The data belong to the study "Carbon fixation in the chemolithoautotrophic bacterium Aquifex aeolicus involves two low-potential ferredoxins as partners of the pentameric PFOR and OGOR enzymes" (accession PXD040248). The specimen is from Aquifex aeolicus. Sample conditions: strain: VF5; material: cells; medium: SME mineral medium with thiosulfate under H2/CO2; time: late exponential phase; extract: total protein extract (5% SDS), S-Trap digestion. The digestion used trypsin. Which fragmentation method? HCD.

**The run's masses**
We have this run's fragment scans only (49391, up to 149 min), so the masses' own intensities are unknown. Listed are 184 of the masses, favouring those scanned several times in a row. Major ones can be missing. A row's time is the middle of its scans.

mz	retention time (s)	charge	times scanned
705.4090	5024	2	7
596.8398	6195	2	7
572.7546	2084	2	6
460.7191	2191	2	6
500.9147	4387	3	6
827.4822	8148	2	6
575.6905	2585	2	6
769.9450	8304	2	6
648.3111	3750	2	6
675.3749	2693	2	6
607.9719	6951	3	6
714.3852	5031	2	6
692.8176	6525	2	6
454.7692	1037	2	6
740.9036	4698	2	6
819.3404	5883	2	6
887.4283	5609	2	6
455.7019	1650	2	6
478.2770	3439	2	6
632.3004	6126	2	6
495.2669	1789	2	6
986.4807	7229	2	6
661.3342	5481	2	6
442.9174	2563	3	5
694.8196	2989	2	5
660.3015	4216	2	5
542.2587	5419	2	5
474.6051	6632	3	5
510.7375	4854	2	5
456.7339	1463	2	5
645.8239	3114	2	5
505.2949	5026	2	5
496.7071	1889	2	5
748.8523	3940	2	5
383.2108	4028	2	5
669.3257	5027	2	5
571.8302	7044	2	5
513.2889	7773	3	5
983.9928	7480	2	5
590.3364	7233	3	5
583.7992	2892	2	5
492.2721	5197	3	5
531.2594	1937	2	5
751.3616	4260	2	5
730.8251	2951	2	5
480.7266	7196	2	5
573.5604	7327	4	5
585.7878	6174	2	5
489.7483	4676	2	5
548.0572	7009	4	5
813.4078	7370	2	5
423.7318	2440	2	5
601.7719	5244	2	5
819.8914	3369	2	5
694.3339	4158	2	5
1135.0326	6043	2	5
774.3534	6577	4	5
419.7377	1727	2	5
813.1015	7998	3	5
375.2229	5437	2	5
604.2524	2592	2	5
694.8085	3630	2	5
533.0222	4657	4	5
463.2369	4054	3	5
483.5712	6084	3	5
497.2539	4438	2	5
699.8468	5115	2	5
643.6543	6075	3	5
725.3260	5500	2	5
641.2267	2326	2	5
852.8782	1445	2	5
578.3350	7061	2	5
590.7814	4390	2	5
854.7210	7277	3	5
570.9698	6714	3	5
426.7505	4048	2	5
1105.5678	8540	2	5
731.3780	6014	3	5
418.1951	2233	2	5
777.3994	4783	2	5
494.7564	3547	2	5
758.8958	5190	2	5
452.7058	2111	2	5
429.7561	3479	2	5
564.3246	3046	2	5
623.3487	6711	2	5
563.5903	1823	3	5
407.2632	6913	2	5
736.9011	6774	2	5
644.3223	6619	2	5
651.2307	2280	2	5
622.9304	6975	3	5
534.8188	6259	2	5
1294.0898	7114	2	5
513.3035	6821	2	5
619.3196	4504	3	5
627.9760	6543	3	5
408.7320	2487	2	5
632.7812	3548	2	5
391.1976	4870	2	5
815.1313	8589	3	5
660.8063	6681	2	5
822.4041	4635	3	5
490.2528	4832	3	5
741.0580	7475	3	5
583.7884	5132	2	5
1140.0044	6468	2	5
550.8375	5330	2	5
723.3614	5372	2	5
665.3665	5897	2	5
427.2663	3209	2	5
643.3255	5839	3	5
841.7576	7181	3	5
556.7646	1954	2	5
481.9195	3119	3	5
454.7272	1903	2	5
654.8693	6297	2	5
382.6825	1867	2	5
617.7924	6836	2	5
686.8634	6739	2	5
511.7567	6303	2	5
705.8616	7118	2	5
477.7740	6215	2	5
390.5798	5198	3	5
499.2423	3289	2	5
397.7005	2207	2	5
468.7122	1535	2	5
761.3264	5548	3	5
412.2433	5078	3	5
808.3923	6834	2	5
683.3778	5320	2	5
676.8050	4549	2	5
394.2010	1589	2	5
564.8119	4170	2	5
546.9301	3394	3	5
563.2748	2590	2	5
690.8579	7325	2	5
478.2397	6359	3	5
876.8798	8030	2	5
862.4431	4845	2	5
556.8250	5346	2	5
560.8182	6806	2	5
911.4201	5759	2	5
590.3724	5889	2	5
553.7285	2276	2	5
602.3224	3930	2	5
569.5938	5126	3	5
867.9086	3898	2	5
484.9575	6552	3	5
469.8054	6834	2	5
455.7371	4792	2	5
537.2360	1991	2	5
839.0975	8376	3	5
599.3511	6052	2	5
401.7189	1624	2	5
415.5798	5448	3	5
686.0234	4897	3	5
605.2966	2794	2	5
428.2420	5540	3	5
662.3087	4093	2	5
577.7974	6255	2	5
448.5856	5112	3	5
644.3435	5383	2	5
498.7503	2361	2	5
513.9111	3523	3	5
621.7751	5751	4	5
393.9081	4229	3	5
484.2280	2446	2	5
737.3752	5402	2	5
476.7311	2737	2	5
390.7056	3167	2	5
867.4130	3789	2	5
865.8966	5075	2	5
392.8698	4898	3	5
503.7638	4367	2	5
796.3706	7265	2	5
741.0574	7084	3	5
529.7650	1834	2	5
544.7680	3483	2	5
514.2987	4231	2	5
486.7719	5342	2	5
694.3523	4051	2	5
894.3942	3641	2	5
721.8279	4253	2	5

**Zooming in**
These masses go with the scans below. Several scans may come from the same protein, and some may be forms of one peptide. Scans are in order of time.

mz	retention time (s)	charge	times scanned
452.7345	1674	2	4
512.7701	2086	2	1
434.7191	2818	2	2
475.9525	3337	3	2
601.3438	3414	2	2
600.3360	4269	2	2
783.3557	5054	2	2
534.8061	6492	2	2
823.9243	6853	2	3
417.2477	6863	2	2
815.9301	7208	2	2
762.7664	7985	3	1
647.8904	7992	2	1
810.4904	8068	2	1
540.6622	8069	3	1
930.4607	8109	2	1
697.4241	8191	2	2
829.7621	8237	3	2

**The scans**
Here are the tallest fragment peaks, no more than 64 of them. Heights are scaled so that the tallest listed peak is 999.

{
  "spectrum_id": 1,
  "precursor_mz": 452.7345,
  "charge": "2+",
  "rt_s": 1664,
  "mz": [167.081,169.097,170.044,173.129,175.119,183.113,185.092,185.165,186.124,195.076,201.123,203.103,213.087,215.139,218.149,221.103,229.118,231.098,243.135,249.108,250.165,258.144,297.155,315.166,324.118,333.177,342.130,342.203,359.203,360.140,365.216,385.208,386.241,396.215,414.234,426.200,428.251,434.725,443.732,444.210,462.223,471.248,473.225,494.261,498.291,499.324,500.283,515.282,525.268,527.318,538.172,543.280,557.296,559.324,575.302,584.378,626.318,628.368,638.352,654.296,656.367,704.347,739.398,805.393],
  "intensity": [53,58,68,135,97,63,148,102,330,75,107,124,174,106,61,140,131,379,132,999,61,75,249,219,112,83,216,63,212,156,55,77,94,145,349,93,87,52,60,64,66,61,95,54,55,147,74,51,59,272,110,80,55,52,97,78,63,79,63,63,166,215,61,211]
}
First choice: GKEVIETE
Reliability: firm
Competing matches: none found
Peak annotations:
b2-NH3: 169.10
b2: 186.12
internal EV-CO: 201.12
internal IE-CO: 215.14
internal EV: 229.12
y2-H2O: 231.10
internal IE: 243.14
y2: 249.11
internal KE: 258.14
b3-H2O: 297.16
b3: 315.17
internal EVI: 342.20
y3-H2O: 360.14
a4: 386.24
b4: 414.23
precursor-H2O++: 443.73
internal EVIE: 471.25
y4-H2O: 473.23
a5: 499.32
b5: 527.32
a6: 628.37
b6-H2O: 638.35
b6: 656.37
b7-H2O: 739.40

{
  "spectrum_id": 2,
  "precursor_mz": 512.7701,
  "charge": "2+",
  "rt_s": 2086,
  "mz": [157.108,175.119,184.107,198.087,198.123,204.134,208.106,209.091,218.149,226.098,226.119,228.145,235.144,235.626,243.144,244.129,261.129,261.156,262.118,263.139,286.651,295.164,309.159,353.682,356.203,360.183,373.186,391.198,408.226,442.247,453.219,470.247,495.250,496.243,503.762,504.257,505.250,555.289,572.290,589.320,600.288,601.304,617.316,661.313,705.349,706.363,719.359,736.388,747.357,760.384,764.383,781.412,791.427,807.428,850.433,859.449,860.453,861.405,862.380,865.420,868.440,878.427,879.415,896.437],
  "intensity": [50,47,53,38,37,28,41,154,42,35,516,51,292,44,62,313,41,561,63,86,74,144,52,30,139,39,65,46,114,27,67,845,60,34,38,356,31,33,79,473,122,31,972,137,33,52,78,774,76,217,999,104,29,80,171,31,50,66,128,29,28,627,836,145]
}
First choice: RAQNFFNK
Reliability: firm
Competing matches: none found
Peak annotations:
b2: 228.15
b4++: 235.63
y2-H2O: 243.14
y2-NH3: 244.13
y2: 261.16
internal NF: 262.12
b5++: 309.16
b3: 356.20
y3-NH3: 391.20
y3: 408.23
b4-NH3: 453.22
b4: 470.25
precursor-H2O++: 503.76
precursor-NH3++: 504.26
y4: 555.29
a5: 589.32
b5-NH3: 600.29
b5: 617.32
a6: 736.39
b6-NH3: 747.36
b6: 764.38
a7: 850.43
b7-NH3: 861.41
y7: 868.44
b7: 878.43

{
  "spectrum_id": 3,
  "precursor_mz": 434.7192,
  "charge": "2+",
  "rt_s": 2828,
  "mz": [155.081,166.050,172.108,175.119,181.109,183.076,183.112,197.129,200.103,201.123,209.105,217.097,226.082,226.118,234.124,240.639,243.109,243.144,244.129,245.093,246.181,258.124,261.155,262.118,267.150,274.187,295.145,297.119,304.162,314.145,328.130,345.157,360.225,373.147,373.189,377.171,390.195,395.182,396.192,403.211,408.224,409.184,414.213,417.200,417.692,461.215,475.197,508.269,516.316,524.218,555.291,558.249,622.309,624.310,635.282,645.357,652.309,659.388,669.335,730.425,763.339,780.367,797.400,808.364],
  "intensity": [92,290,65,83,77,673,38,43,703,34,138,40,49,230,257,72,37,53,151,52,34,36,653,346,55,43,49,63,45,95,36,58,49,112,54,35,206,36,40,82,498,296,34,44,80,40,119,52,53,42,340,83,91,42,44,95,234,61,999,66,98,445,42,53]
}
Against scan 2, this peptide measures about 156.10 Da lighter. Recurring here: that scan's y2, y3 and y4. Shifted by that mass: scan 2's b3 to 200.10 (b2 here), b4 to 314.15 (b3 here), b5 to 461.22 (b4 here).
First choice: AQNFFNK
Reliability: firm
Competing matches: none found
Peak annotations:
a2: 172.11
b2-NH3: 183.08
b2: 200.10
internal NF-CO: 234.12
internal QN: 243.11
y2-H2O: 243.14
y2-NH3: 244.13
y2: 261.16
internal NF: 262.12
internal FF-CO: 267.15
internal FF: 295.15
b3-NH3: 297.12
b3: 314.15
y3: 408.22
internal NFF: 409.18
b4: 461.22
y4: 555.29
y5-NH3: 652.31
y5: 669.34
y6-NH3: 780.37
y6: 797.40

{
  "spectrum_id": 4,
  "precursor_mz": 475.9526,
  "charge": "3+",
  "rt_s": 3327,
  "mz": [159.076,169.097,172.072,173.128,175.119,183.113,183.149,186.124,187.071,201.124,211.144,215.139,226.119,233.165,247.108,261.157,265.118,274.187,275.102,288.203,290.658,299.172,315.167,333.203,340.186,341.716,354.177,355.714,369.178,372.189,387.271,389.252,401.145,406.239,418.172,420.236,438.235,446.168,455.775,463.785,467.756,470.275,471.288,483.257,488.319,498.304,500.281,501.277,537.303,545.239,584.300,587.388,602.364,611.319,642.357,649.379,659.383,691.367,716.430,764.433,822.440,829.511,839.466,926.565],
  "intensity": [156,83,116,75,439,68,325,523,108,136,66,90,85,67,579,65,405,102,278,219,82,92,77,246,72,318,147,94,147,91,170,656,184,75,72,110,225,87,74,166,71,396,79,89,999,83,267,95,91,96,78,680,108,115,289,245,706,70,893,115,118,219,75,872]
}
First choice: KGEGKPIEVTLVR
Reliability: firm
Competing matches: none found
Peak annotations:
internal GE-CO: 159.08
b2-NH3: 169.10
internal VT-CO: 173.13
y1: 175.12
internal VT-H2O: 183.11
internal PI-CO: 183.15
b2: 186.12
internal GE: 187.07
internal VT: 201.12
internal PI: 211.14
internal TL: 215.14
y2: 274.19
b6-NH3++: 290.66
b6++: 299.17
b3: 315.17
internal PIE: 340.19
b4-H2O: 354.18
b7++: 355.71
b4: 372.19
y3: 387.27
b8++: 420.24
y8++: 463.79
precursor-NH3+++: 470.28
y4-NH3: 471.29
b5-NH3: 483.26
y4: 488.32
b5: 500.28
y5: 587.39
y12++: 649.38
y6: 716.43
b8-NH3: 822.44
y7: 829.51
b8: 839.47
y8: 926.57

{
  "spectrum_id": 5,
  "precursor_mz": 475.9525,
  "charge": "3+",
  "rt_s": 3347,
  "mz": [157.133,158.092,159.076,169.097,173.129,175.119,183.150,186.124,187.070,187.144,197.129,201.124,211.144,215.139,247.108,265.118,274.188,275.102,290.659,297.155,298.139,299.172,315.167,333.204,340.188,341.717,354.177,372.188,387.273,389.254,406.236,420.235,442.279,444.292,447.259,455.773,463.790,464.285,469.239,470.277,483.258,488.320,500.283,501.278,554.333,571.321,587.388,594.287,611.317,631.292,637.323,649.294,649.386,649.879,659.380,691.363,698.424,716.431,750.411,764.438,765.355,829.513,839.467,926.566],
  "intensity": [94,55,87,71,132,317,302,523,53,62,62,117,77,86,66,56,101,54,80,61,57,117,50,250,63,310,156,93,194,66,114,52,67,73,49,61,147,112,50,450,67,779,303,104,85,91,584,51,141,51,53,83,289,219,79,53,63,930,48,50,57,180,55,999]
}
Same precursor as scan 4 and at about the same time. Recurring here: that scan's y2, y3, y4, y5, y6, y7, y8 and y8++.
First choice: KGEGKPIEVTLVR
Reliability: firm
Competing matches: none found
Peak annotations:
y1-NH3: 158.09
internal GE-CO: 159.08
b2-NH3: 169.10
internal VT-CO: 173.13
y1: 175.12
internal PI-CO: 183.15
b2: 186.12
internal GE: 187.07
internal TL-CO: 187.14
internal TL-H2O: 197.13
internal VT: 201.12
internal PI: 211.14
internal TL: 215.14
y2: 274.19
b6-NH3++: 290.66
b3-H2O: 297.16
b3-NH3: 298.14
b6++: 299.17
b3: 315.17
internal PIE: 340.19
b4-H2O: 354.18
b4: 372.19
y3: 387.27
b8++: 420.24
y8++: 463.79
precursor-NH3+++: 470.28
b5-NH3: 483.26
y4: 488.32
b5: 500.28
y5: 587.39
y6-H2O: 698.42
y6: 716.43
y7: 829.51
b8: 839.47
y8: 926.57

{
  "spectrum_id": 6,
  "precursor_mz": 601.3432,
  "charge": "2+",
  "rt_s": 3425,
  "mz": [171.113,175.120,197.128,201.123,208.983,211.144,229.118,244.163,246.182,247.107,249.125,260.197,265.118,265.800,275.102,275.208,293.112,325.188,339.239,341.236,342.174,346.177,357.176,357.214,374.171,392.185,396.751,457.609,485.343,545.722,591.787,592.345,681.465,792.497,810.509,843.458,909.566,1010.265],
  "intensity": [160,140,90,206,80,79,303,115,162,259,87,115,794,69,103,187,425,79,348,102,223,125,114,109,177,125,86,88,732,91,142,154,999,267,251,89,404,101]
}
First choice: EYVEPVPIKK
Reliability: firm
Competing matches: none found
Peak annotations:
internal PV: 197.13
internal VE-CO: 201.12
internal PI: 211.14
internal VE: 229.12
a2: 265.12
b2-H2O: 275.10
y2: 275.21
b2: 293.11
internal PIK: 339.24
y6++: 341.24
b3-H2O: 374.17
b3: 392.19
y7-H2O++: 396.75
y4: 485.34
precursor-H2O++: 592.35
y6: 681.47
y7-H2O: 792.50
y7: 810.51
y8: 909.57

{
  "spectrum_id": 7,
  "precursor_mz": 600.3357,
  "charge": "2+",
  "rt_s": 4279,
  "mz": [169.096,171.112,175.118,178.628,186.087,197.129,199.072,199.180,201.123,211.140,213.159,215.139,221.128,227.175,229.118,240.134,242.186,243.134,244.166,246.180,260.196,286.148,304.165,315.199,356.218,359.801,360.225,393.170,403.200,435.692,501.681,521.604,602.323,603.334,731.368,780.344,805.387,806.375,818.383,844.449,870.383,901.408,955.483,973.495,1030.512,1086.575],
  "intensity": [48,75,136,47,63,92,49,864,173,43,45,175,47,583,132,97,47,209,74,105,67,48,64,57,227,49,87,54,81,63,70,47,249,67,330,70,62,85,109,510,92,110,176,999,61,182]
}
First choice: ILELENQNVK
Reliability: firm
Competing matches: none found
Peak annotations:
a2: 199.18
internal LE-CO: 215.14
b2: 227.18
internal LE: 243.13
y2: 246.18
b3: 356.22
y3: 360.23
y5: 602.32
y6: 731.37
y7: 844.45
y8-H2O: 955.48
y8: 973.50
y9: 1086.58

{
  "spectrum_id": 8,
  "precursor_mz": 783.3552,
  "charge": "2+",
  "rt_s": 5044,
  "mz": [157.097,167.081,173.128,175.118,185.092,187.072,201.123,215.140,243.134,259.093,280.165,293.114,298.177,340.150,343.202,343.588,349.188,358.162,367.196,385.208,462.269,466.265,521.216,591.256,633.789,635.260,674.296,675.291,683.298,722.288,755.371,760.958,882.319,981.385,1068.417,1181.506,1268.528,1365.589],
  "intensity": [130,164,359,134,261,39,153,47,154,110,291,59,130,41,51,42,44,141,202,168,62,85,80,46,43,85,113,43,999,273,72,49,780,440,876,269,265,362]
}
First choice: SLPSLSVC(+57.02)SNC(+57.02)GER
Reliability: firm
Competing matches: none found
Peak annotations:
internal PS-CO: 157.10
internal PS-H2O: 167.08
a2: 173.13
y1: 175.12
internal PS: 185.09
internal GE: 187.07
b2: 201.12
b3-H2O: 280.17
b3: 298.18
b4-H2O: 367.20
b4: 385.21
y4: 521.22
y10++: 591.26
y5: 635.26
y12-H2O++: 674.30
y12++: 683.30
y6: 722.29
y7: 882.32
y8: 981.39
y9: 1068.42
y10: 1181.51
y11: 1268.53
y12: 1365.59

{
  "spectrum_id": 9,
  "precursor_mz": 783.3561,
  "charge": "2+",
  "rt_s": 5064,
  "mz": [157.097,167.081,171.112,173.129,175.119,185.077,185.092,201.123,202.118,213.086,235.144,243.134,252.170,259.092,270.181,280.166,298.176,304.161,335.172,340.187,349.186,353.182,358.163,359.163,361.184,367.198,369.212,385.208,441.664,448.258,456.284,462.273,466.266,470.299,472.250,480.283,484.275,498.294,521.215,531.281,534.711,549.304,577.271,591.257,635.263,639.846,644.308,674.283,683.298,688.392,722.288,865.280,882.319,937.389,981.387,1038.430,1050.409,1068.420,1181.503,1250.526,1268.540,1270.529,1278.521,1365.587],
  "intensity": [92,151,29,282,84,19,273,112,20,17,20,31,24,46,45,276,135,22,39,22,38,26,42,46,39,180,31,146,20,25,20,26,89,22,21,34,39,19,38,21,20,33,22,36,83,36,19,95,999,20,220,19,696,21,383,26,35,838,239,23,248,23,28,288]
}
Same precursor as scan 8 and at about the same time. Recurring here: scan 8's y7, y8, y9, y10, y10++, y11, y12 and y12++.
First choice: SLPSLSVC(+57.02)SNC(+57.02)GER
Reliability: firm
Competing matches: none found
Peak annotations:
internal PS-CO: 157.10
internal PS-H2O: 167.08
a2: 173.13
y1: 175.12
internal PS: 185.09
b2: 201.12
a3: 270.18
b3-H2O: 280.17
b3: 298.18
y2: 304.16
y3: 361.18
b4-H2O: 367.20
b4: 385.21
y7++: 441.66
a5: 470.30
b5-H2O: 480.28
internal PSLSV: 484.28
b5: 498.29
y4: 521.22
y9++: 534.71
y10++: 591.26
y5: 635.26
internal PSLSVC(+57.02): 644.31
y12++: 683.30
y6: 722.29
y7: 882.32
y8: 981.39
y9-H2O: 1050.41
y9: 1068.42
y10: 1181.50
y11-H2O: 1250.53
y11: 1268.54
y12: 1365.59

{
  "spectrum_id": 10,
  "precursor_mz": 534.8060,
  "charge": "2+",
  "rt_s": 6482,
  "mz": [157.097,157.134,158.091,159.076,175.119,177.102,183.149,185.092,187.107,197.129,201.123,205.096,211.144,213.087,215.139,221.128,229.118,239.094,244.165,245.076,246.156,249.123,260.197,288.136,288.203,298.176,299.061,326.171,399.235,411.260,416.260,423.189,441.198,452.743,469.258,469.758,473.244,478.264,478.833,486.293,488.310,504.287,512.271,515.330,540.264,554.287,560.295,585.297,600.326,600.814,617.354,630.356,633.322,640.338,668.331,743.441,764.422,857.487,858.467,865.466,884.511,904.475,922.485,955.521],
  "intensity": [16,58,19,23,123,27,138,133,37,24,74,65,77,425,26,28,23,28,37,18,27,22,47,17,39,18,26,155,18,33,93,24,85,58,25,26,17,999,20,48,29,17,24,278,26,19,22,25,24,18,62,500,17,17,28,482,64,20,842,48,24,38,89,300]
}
First choice: LPDIDVQLR
Reliability: firm
Competing matches: none found
Peak annotations:
y1-NH3: 158.09
y1: 175.12
a2: 183.15
internal PD-CO: 185.09
internal DI-CO: 201.12
b2: 211.14
internal PD: 213.09
internal DI: 229.12
y2: 288.20
a3: 298.18
b3: 326.17
y3-NH3: 399.24
y3: 416.26
internal PDID: 441.20
y8-H2O++: 469.26
y8-H2O++ iso1: 469.76
y8++: 478.26
y4: 515.33
internal PDIDV: 540.26
b5: 554.29
y5: 630.36
y6: 743.44
y7: 858.47
y8: 955.52

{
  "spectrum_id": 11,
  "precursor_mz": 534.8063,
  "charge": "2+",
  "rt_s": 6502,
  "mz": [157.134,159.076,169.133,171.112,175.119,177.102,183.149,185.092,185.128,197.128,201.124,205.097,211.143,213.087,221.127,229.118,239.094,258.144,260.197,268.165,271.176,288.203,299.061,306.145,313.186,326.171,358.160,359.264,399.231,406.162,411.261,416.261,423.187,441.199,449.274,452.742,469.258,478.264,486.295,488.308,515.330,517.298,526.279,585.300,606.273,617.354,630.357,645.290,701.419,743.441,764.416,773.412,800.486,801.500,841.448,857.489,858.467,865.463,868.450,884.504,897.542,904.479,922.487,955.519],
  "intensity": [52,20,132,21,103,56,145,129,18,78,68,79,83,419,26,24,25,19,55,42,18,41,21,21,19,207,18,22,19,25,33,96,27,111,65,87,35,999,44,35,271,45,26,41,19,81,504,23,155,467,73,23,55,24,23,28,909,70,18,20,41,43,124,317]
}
Same precursor as scan 10 and at about the same time. Shared peaks include scan 10's y2, y3, y4, y5, y6, y7, y8 and y8++.
First choice: LPDIDVQLR
Reliability: firm
Competing matches: none found
Peak annotations:
y1: 175.12
a2: 183.15
internal PD-CO: 185.09
internal DI-CO: 201.12
b2: 211.14
internal PD: 213.09
internal DI: 229.12
y2-NH3: 271.18
y2: 288.20
b3: 326.17
y3-NH3: 399.23
y3: 416.26
internal PDID: 441.20
y8-H2O++: 469.26
y8++: 478.26
y4: 515.33
y5: 630.36
y6: 743.44
y7-NH3: 841.45
y7: 858.47
y8: 955.52

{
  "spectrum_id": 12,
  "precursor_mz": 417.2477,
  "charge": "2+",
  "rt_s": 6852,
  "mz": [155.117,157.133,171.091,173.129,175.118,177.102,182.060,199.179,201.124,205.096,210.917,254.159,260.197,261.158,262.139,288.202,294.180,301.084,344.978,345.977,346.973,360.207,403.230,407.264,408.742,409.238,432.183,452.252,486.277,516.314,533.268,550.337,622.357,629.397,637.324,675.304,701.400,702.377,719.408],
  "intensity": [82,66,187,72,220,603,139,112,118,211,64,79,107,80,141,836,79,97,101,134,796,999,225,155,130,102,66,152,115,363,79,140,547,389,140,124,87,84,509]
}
First choice: GFIIDLR
Reliability: firm
Competing matches: none found
Peak annotations:
y1: 175.12
a2: 177.10
b2: 205.10
y2: 288.20
y3: 403.23
y4: 516.31
y5: 629.40

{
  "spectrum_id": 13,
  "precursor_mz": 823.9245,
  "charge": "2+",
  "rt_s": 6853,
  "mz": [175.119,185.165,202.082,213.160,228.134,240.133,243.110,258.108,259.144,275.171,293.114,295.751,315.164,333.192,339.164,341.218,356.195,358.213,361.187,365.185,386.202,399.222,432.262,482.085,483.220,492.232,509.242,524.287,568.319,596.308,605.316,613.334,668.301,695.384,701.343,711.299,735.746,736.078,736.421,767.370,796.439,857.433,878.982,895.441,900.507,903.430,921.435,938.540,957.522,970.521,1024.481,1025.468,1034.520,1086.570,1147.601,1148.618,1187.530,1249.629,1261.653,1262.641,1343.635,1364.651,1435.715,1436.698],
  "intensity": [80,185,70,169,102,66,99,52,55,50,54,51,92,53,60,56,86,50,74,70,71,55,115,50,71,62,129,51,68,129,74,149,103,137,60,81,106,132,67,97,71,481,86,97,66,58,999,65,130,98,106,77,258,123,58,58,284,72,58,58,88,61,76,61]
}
First choice: ASVQNLIPLSDGSAM(+15.99)K
Reliability: good
Competing matches: none found
Peak annotations:
b3-H2O: 240.13
internal SVQ: 315.16
internal NLI: 341.22
internal QNL: 356.20
y3: 365.19
b4: 386.20
b5-NH3: 483.22
y5: 509.24
b6-NH3: 596.31
b6: 613.33
y7: 711.30
y9-CH4SO: 857.43
y9-H2O: 903.43
y9: 921.44
y10-CH4SO: 970.52
y10: 1034.52
y11: 1147.60
y12: 1261.65

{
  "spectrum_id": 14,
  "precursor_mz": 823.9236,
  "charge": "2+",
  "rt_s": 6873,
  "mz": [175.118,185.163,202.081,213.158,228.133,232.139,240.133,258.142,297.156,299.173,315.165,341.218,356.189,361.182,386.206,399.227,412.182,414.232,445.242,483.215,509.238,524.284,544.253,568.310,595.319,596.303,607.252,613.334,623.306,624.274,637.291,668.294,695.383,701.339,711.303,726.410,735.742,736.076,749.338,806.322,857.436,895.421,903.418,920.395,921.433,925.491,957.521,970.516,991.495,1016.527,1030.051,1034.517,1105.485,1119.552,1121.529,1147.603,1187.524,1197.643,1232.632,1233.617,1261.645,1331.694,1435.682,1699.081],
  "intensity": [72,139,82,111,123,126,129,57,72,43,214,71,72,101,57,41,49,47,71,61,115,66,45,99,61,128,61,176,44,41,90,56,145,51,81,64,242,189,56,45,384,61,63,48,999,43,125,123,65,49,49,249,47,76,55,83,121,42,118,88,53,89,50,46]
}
Same precursor as scan 13 and at about the same time. The peaks in common include that scan's b4, b6, y5, y7, y9, y10, y11 and y12.
First choice: ASVQNLIPLSDGSAM(+15.99)K
Reliability: firm
Competing matches: none found
Peak annotations:
b3-H2O: 240.13
b3: 258.14
internal SVQ-H2O: 297.16
internal SVQ: 315.17
internal NLI: 341.22
b4: 386.21
y5-CH4SO: 445.24
b5-NH3: 483.22
y5: 509.24
b6-H2O: 595.32
b6-NH3: 596.30
b6: 613.33
y6: 624.27
y7: 711.30
b7: 726.41
y9-CH4SO: 857.44
y9-H2O: 903.42
y9: 921.43
y10-CH4SO: 970.52
y10-H2O: 1016.53
y10: 1034.52
y11: 1147.60
y12-CH4SO: 1197.64
y12: 1261.65

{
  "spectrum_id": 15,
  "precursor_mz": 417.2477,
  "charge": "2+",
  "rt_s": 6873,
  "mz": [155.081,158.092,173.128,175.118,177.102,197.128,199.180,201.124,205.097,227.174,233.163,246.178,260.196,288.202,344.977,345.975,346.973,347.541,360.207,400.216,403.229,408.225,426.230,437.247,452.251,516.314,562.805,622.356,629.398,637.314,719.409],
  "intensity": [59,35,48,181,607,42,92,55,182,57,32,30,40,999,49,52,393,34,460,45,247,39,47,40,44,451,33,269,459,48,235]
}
The same precursor as scan 12 and at about the same time. Recurring here: scan 12's b2, y1, y2, y3, y4 and y5.
First choice: GFIIDLR
Reliability: firm
Competing matches: none found
Peak annotations:
y1-NH3: 158.09
y1: 175.12
a2: 177.10
internal II-CO: 199.18
b2: 205.10
internal II: 227.17
y2: 288.20
y3: 403.23
y4: 516.31
y5: 629.40

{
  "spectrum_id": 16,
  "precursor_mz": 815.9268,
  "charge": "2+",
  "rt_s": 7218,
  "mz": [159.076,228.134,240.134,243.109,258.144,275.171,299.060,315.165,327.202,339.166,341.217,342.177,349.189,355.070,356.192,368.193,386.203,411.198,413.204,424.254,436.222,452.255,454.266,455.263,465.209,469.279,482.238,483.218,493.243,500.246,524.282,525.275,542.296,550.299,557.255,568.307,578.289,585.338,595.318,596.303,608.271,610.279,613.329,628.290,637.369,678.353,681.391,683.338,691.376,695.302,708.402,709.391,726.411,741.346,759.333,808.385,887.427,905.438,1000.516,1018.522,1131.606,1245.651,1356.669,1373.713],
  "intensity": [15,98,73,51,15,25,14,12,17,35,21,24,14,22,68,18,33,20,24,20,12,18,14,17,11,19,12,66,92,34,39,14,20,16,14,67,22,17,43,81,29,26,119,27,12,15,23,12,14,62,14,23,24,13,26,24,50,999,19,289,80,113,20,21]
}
Compared with scan 14, this peptide measures about 15.99 Da lighter. The peaks in common include that scan's b3, b4, b6 and b7. Moved by the same mass: scan 14's y5 to 493.24, y6 to 608.27, y7 to 695.30, y9 to 905.44, y10 to 1018.52.
First choice: ASVQNLIPLSDGSAMK
Reliability: firm
Competing matches: none found
Peak annotations:
b2: 159.08
internal VQ: 228.13
b3-H2O: 240.13
internal QN: 243.11
b3: 258.14
internal SVQ: 315.17
internal NLI: 341.22
internal VQN: 342.18
y3: 349.19
internal QNL: 356.19
b4-H2O: 368.19
b4: 386.20
internal PLSD: 413.20
y4: 436.22
internal VQNL: 455.26
internal QNLI: 469.28
b5-H2O: 482.24
b5-NH3: 483.22
y5: 493.24
b5: 500.25
internal PLSDGS: 557.26
a6: 585.34
b6-H2O: 595.32
b6-NH3: 596.30
y6: 608.27
b6: 613.33
y13-H2O++: 678.35
y7: 695.30
b7-H2O: 708.40
b7-NH3: 709.39
b7: 726.41
y8: 808.39
y9-H2O: 887.43
y9: 905.44
y10-H2O: 1000.52
y10: 1018.52
y11: 1131.61
y12: 1245.65
y13-NH3: 1356.67
y13: 1373.71

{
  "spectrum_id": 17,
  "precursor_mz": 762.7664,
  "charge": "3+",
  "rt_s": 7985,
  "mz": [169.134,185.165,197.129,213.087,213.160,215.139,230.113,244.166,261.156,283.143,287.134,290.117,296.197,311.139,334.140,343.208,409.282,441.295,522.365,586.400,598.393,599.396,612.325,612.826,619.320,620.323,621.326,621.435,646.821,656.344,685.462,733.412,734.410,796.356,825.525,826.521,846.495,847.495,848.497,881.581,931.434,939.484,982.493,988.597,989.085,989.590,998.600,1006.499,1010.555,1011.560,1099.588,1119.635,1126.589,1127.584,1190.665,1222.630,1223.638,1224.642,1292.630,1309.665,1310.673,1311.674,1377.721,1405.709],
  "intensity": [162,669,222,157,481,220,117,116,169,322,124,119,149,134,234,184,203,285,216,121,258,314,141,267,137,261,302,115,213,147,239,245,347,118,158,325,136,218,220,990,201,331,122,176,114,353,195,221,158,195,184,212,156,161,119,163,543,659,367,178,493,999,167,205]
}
First choice: YFAEREPITQGLPVVLLVNK
Reliability: good
Competing matches: none found
Peak annotations:
y2: 261.16
a2: 283.14
internal TQG: 287.13
internal PVV: 296.20
b2: 311.14
internal LPVV: 409.28
y8++: 441.30
internal PVVLL: 522.37
y5: 586.40
internal PVVLLV: 621.44
b11++: 646.82
y6: 685.46
b6: 796.36
y8: 881.58
b8: 1006.50
b11: 1292.63
a12: 1377.72
b12: 1405.71

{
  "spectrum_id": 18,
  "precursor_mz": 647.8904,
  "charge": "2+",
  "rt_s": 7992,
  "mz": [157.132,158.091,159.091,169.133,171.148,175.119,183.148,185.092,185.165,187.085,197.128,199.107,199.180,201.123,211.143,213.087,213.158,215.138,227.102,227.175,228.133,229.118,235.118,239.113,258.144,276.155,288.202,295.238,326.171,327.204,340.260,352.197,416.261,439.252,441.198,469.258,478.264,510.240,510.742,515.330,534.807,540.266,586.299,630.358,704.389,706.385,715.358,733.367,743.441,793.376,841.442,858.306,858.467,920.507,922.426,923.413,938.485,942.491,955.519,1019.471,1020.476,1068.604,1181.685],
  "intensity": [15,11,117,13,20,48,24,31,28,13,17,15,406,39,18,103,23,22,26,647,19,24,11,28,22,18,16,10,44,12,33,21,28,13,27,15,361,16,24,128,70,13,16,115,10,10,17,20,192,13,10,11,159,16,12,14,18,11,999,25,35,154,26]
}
Compared with scan 11, the neutral mass is about 226.17 Da heavier. The peaks in common include that scan's y2, y3, y4, y5, y6, y7, y8 and y8++.
First choice: ILLPDIDVQLR
Reliability: firm
Competing matches: none found
Peak annotations:
y1-NH3: 158.09
y1: 175.12
internal LP-CO: 183.15
internal PD-CO: 185.09
a2: 199.18
internal DI-CO: 201.12
internal LP: 211.14
internal PD: 213.09
b2: 227.18
internal VQ: 228.13
internal DI: 229.12
y2: 288.20
internal LPD: 326.17
b3: 340.26
y3: 416.26
internal LLPD: 439.25
internal PDID: 441.20
y8-H2O++: 469.26
y8++: 478.26
y4: 515.33
y9++: 534.81
internal PDIDV: 540.27
y5: 630.36
y6: 743.44
y7-NH3: 841.44
y7: 858.47
y8-NH3: 938.49
y8: 955.52
y9: 1068.60
y10: 1181.69

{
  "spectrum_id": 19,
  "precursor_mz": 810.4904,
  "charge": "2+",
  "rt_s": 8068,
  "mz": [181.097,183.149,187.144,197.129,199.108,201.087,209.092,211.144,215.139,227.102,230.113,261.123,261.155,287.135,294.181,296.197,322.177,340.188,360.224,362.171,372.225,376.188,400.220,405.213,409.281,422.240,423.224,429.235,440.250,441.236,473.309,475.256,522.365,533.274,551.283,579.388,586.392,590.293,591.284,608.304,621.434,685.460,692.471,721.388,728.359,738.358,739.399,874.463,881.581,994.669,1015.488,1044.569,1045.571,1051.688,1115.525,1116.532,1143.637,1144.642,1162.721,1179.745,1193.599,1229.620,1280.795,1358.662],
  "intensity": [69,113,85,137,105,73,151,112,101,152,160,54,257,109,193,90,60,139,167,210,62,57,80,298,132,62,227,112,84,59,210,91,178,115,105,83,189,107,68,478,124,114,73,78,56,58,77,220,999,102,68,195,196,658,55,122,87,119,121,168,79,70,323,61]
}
Relative to scan 17, this peptide measures about 666.31 Da lighter. Shared peaks include scan 17's y2, y5, y6 and y8. Shifted by that mass: scan 17's b8 to 340.19 (b3 here), b12 to 739.40 (b7 here).
First choice: EPITQGLPVVLLVNK
Reliability: firm
Competing matches: none found
Peak annotations:
internal PI-CO: 183.15
internal IT-CO: 187.14
internal PV: 197.13
a2: 199.11
b2-H2O: 209.09
internal PI: 211.14
internal IT: 215.14
b2: 227.10
internal TQ: 230.11
y2: 261.16
internal TQG: 287.14
internal PVV: 296.20
b3-H2O: 322.18
b3: 340.19
y3: 360.22
internal ITQG: 400.22
internal LPVV: 409.28
b4-H2O: 423.22
internal PITQ: 440.25
b4: 441.24
y4: 473.31
internal PVVLL: 522.37
b5-H2O: 551.28
y5: 586.39
b6-H2O: 608.30
internal PVVLLV: 621.43
y6: 685.46
b7-H2O: 721.39
b7: 739.40
y8: 881.58
y9: 994.67
y10: 1051.69
y11-NH3: 1162.72
y11: 1179.75
y12: 1280.80
Likely co-fragmented peptide: VDFIVGIGGGSVLDAAK [z=2] - b3 362.17, b4 475.26, y10 874.46, y12 1044.57, y13 1143.64

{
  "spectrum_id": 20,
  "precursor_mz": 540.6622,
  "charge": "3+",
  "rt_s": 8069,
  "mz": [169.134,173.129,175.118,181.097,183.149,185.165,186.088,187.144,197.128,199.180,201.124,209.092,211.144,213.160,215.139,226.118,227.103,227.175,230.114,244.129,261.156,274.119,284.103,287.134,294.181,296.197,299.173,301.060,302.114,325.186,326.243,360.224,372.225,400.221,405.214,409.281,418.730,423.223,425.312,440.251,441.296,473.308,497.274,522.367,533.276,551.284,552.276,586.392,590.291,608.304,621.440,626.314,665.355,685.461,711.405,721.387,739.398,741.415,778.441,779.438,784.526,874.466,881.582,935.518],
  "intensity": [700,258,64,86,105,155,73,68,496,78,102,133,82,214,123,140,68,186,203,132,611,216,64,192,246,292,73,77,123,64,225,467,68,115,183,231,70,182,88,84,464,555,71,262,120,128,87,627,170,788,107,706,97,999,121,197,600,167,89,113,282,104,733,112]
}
The same neutral mass as scan 19, in a different charge state and at about the same time. The peaks in common include that scan's b2, b7, y2, y3, y4, y5, y6 and y8.
First choice: EPITQGLPVVLLVNK
Reliability: firm
Competing matches: none found
Peak annotations:
internal PV-CO: 169.13
internal PI-CO: 183.15
internal VL-CO: 185.17
internal QG: 186.09
internal IT-CO: 187.14
internal PV: 197.13
internal LL-CO: 199.18
b2-H2O: 209.09
internal PI: 211.14
internal VL: 213.16
internal IT: 215.14
b2: 227.10
internal LL: 227.18
internal TQ: 230.11
y2-NH3: 244.13
y2: 261.16
internal TQG: 287.13
internal PVV: 296.20
internal QGL: 299.17
internal VLL: 326.24
y3: 360.22
internal ITQG: 400.22
internal LPVV: 409.28
b4-H2O: 423.22
internal VVLL: 425.31
internal PITQ: 440.25
y8++: 441.30
y4: 473.31
internal PITQG: 497.27
internal PVVLL: 522.37
b5-H2O: 551.28
y5: 586.39
b6-H2O: 608.30
b6: 626.31
y6: 685.46
a7: 711.41
b7-H2O: 721.39
b7: 739.40
y7: 784.53
y8: 881.58
b9: 935.52

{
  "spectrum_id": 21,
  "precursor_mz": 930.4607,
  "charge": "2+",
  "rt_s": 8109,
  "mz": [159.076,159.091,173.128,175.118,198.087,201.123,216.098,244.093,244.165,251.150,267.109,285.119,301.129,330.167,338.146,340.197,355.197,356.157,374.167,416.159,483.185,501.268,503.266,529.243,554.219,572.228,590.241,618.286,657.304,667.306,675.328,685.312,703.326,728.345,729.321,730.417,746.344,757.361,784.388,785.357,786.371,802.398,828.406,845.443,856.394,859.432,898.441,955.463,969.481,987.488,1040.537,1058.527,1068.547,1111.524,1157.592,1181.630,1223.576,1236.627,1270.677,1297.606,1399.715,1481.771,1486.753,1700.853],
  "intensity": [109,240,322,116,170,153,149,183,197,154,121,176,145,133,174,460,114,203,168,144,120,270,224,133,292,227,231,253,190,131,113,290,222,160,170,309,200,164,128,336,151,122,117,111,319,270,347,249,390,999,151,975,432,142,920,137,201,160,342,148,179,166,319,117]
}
First choice: GSASASEIVAGALQDYHIA
Reliability: firm
Competing matches: none found
Peak annotations:
internal SA: 159.08
b3-H2O: 198.09
b3: 216.10
internal QD: 244.09
internal HI: 251.15
b4-H2O: 285.12
internal YH: 301.13
internal SEI: 330.17
y3: 340.20
b5-H2O: 356.16
b5: 374.17
internal DYH: 416.16
y4: 503.27
internal DYHI: 529.24
b7-H2O: 572.23
b7: 590.24
y5: 618.29
a8: 675.33
b8-H2O: 685.31
b8: 703.33
y6-NH3: 729.32
y6: 746.34
b9-H2O: 784.39
b9: 802.40
y7: 859.43
y9-H2O: 969.48
y9: 987.49
y10: 1058.53
y11: 1157.59
y12: 1270.68
y13: 1399.72
y14: 1486.75

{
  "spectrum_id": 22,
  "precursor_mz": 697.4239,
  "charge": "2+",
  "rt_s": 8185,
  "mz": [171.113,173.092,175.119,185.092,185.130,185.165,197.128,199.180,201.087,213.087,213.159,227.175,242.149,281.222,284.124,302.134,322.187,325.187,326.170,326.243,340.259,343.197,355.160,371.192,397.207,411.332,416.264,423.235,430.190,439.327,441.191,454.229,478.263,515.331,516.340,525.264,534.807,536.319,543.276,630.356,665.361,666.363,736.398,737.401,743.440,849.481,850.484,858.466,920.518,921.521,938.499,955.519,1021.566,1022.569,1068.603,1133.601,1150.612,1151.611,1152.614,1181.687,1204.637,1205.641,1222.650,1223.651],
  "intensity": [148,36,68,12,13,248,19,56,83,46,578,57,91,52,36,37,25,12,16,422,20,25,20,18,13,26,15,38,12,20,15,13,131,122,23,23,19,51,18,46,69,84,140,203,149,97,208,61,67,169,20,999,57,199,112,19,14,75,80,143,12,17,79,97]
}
Against scan 18, this peptide measures about 99.07 Da heavier. Recurring here: scan 18's y5, y6, y7, y8, y8++, y9, y9++ and y10. Moved by the same mass: that scan's b2 to 326.24 (b3 here), b3 to 439.33 (b4 here).
First choice: VILLPDIDVQLR
Reliability: firm
Competing matches: none found
Peak annotations:
y1: 175.12
internal PD-CO: 185.09
a2: 185.17
internal IL-CO: 199.18
internal PD: 213.09
b2: 213.16
internal IL: 227.18
internal LPD: 326.17
b3: 326.24
internal ILL: 340.26
a4: 411.33
y3: 416.26
b4: 439.33
y8++: 478.26
y4: 515.33
y9++: 534.81
y5: 630.36
y6: 743.44
y7: 858.47
y8-NH3: 938.50
y8: 955.52
y9: 1068.60
y10: 1181.69
Likely co-fragmented peptide: GIAETALAELTFR [z=2] - b2 171.11, b3 242.15, y2 322.19, b4 371.19, y3 423.24, y4 536.32, b6 543.28, y5 665.36, y6 736.40, y7 849.48, y8 920.52, y9 1021.57, y10 1150.61

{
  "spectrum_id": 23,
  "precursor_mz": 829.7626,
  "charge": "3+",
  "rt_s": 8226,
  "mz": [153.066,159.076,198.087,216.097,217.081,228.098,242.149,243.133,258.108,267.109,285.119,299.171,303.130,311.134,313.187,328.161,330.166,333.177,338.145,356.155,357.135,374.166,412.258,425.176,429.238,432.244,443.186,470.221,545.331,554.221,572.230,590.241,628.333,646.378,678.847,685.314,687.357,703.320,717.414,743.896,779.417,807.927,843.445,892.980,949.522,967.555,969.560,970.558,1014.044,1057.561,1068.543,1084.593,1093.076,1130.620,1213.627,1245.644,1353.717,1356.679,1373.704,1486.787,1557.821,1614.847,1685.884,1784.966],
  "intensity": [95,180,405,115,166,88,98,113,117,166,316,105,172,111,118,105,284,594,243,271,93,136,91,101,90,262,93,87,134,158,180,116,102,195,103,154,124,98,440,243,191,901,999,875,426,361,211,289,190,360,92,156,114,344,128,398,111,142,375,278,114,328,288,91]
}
Against scan 21, the neutral mass is about 627.36 Da heavier. Recurring here: scan 21's b3, b5, b7 and b8. Shifted by that mass: that scan's y3 to 967.56 (y9 here), y4 to 1130.62 (y10 here), y5 to 1245.64 (y11 here), y6 to 1373.70 (y12 here), y7 to 1486.79 (y13 here).
First choice: GSASASEIVAGALQDYHIATLVGEK
Reliability: firm
Competing matches: none found
Peak annotations:
internal SA: 159.08
b3-H2O: 198.09
b3: 216.10
internal SE: 217.08
internal LQ: 242.15
internal EI: 243.13
b4-H2O: 285.12
internal VAGA: 299.17
b4: 303.13
internal ALQ: 313.19
internal SEI: 330.17
y3: 333.18
b5-H2O: 356.16
b5: 374.17
y4: 432.24
b6-H2O: 443.19
y5: 545.33
b7-H2O: 572.23
b7: 590.24
y6: 646.38
y12-NH3++: 678.85
b8-H2O: 685.31
y12++: 687.36
b8: 703.32
y7: 717.41
y13++: 743.90
y14++: 779.42
y15++: 807.93
y16++: 843.45
y17++: 892.98
y18++: 949.52
y9: 967.56
y19++: 1014.04
y20++: 1057.56
y21++: 1093.08
y10: 1130.62
y11: 1245.64
y12-NH3: 1356.68
y12: 1373.70
y13: 1486.79
y14: 1557.82
y15: 1614.85
y16: 1685.88
y17: 1784.97

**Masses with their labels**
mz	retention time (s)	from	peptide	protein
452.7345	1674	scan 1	GKEVIETE	rpmF
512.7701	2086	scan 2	RAQNFFNK	rpmF
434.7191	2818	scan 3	AQNFFNK	rpmF
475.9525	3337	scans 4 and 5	KGEGKPIEVTLVR	prc
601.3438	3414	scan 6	EYVEPVPIKK	prc
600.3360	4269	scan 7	ILELENQNVK	prc
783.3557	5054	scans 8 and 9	SLPSLSVC(+57.02)SNC(+57.02)GER	rpmF
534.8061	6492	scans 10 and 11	LPDIDVQLR	prc
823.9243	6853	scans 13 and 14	ASVQNLIPLSDGSAM(+15.99)K	prc
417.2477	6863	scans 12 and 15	GFIIDLR	prc
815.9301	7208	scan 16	ASVQNLIPLSDGSAMK	prc
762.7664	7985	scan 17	YFAEREPITQGLPVVLLVNK	prc
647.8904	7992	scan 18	ILLPDIDVQLR	prc
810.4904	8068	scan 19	EPITQGLPVVLLVNK	prc
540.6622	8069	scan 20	EPITQGLPVVLLVNK	prc
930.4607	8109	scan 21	GSASASEIVAGALQDYHIA	prc
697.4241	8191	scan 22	VILLPDIDVQLR	prc
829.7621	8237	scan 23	GSASASEIVAGALQDYHIATLVGEK	prc

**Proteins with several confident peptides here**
- Scans 1, 2, 3, 8 and 9: 4 peptides of Large ribosomal subunit protein bL32 (rpmF, O67187). These scans cover residues 17-24, 28-41 and 56-63 of its 63 residues.
- Scans 4, 5, 6, 7, 10, 11, 12, 13, 14, 15, 16, 17, 18, 19, 20, 21, 22 and 23: 12 peptides of Carboxyl-terminal protease (prc, O66985). These scans cover residues 49-58, 165-177, 213-229, 266-310, 315-330 and 381-392 of its 408 residues.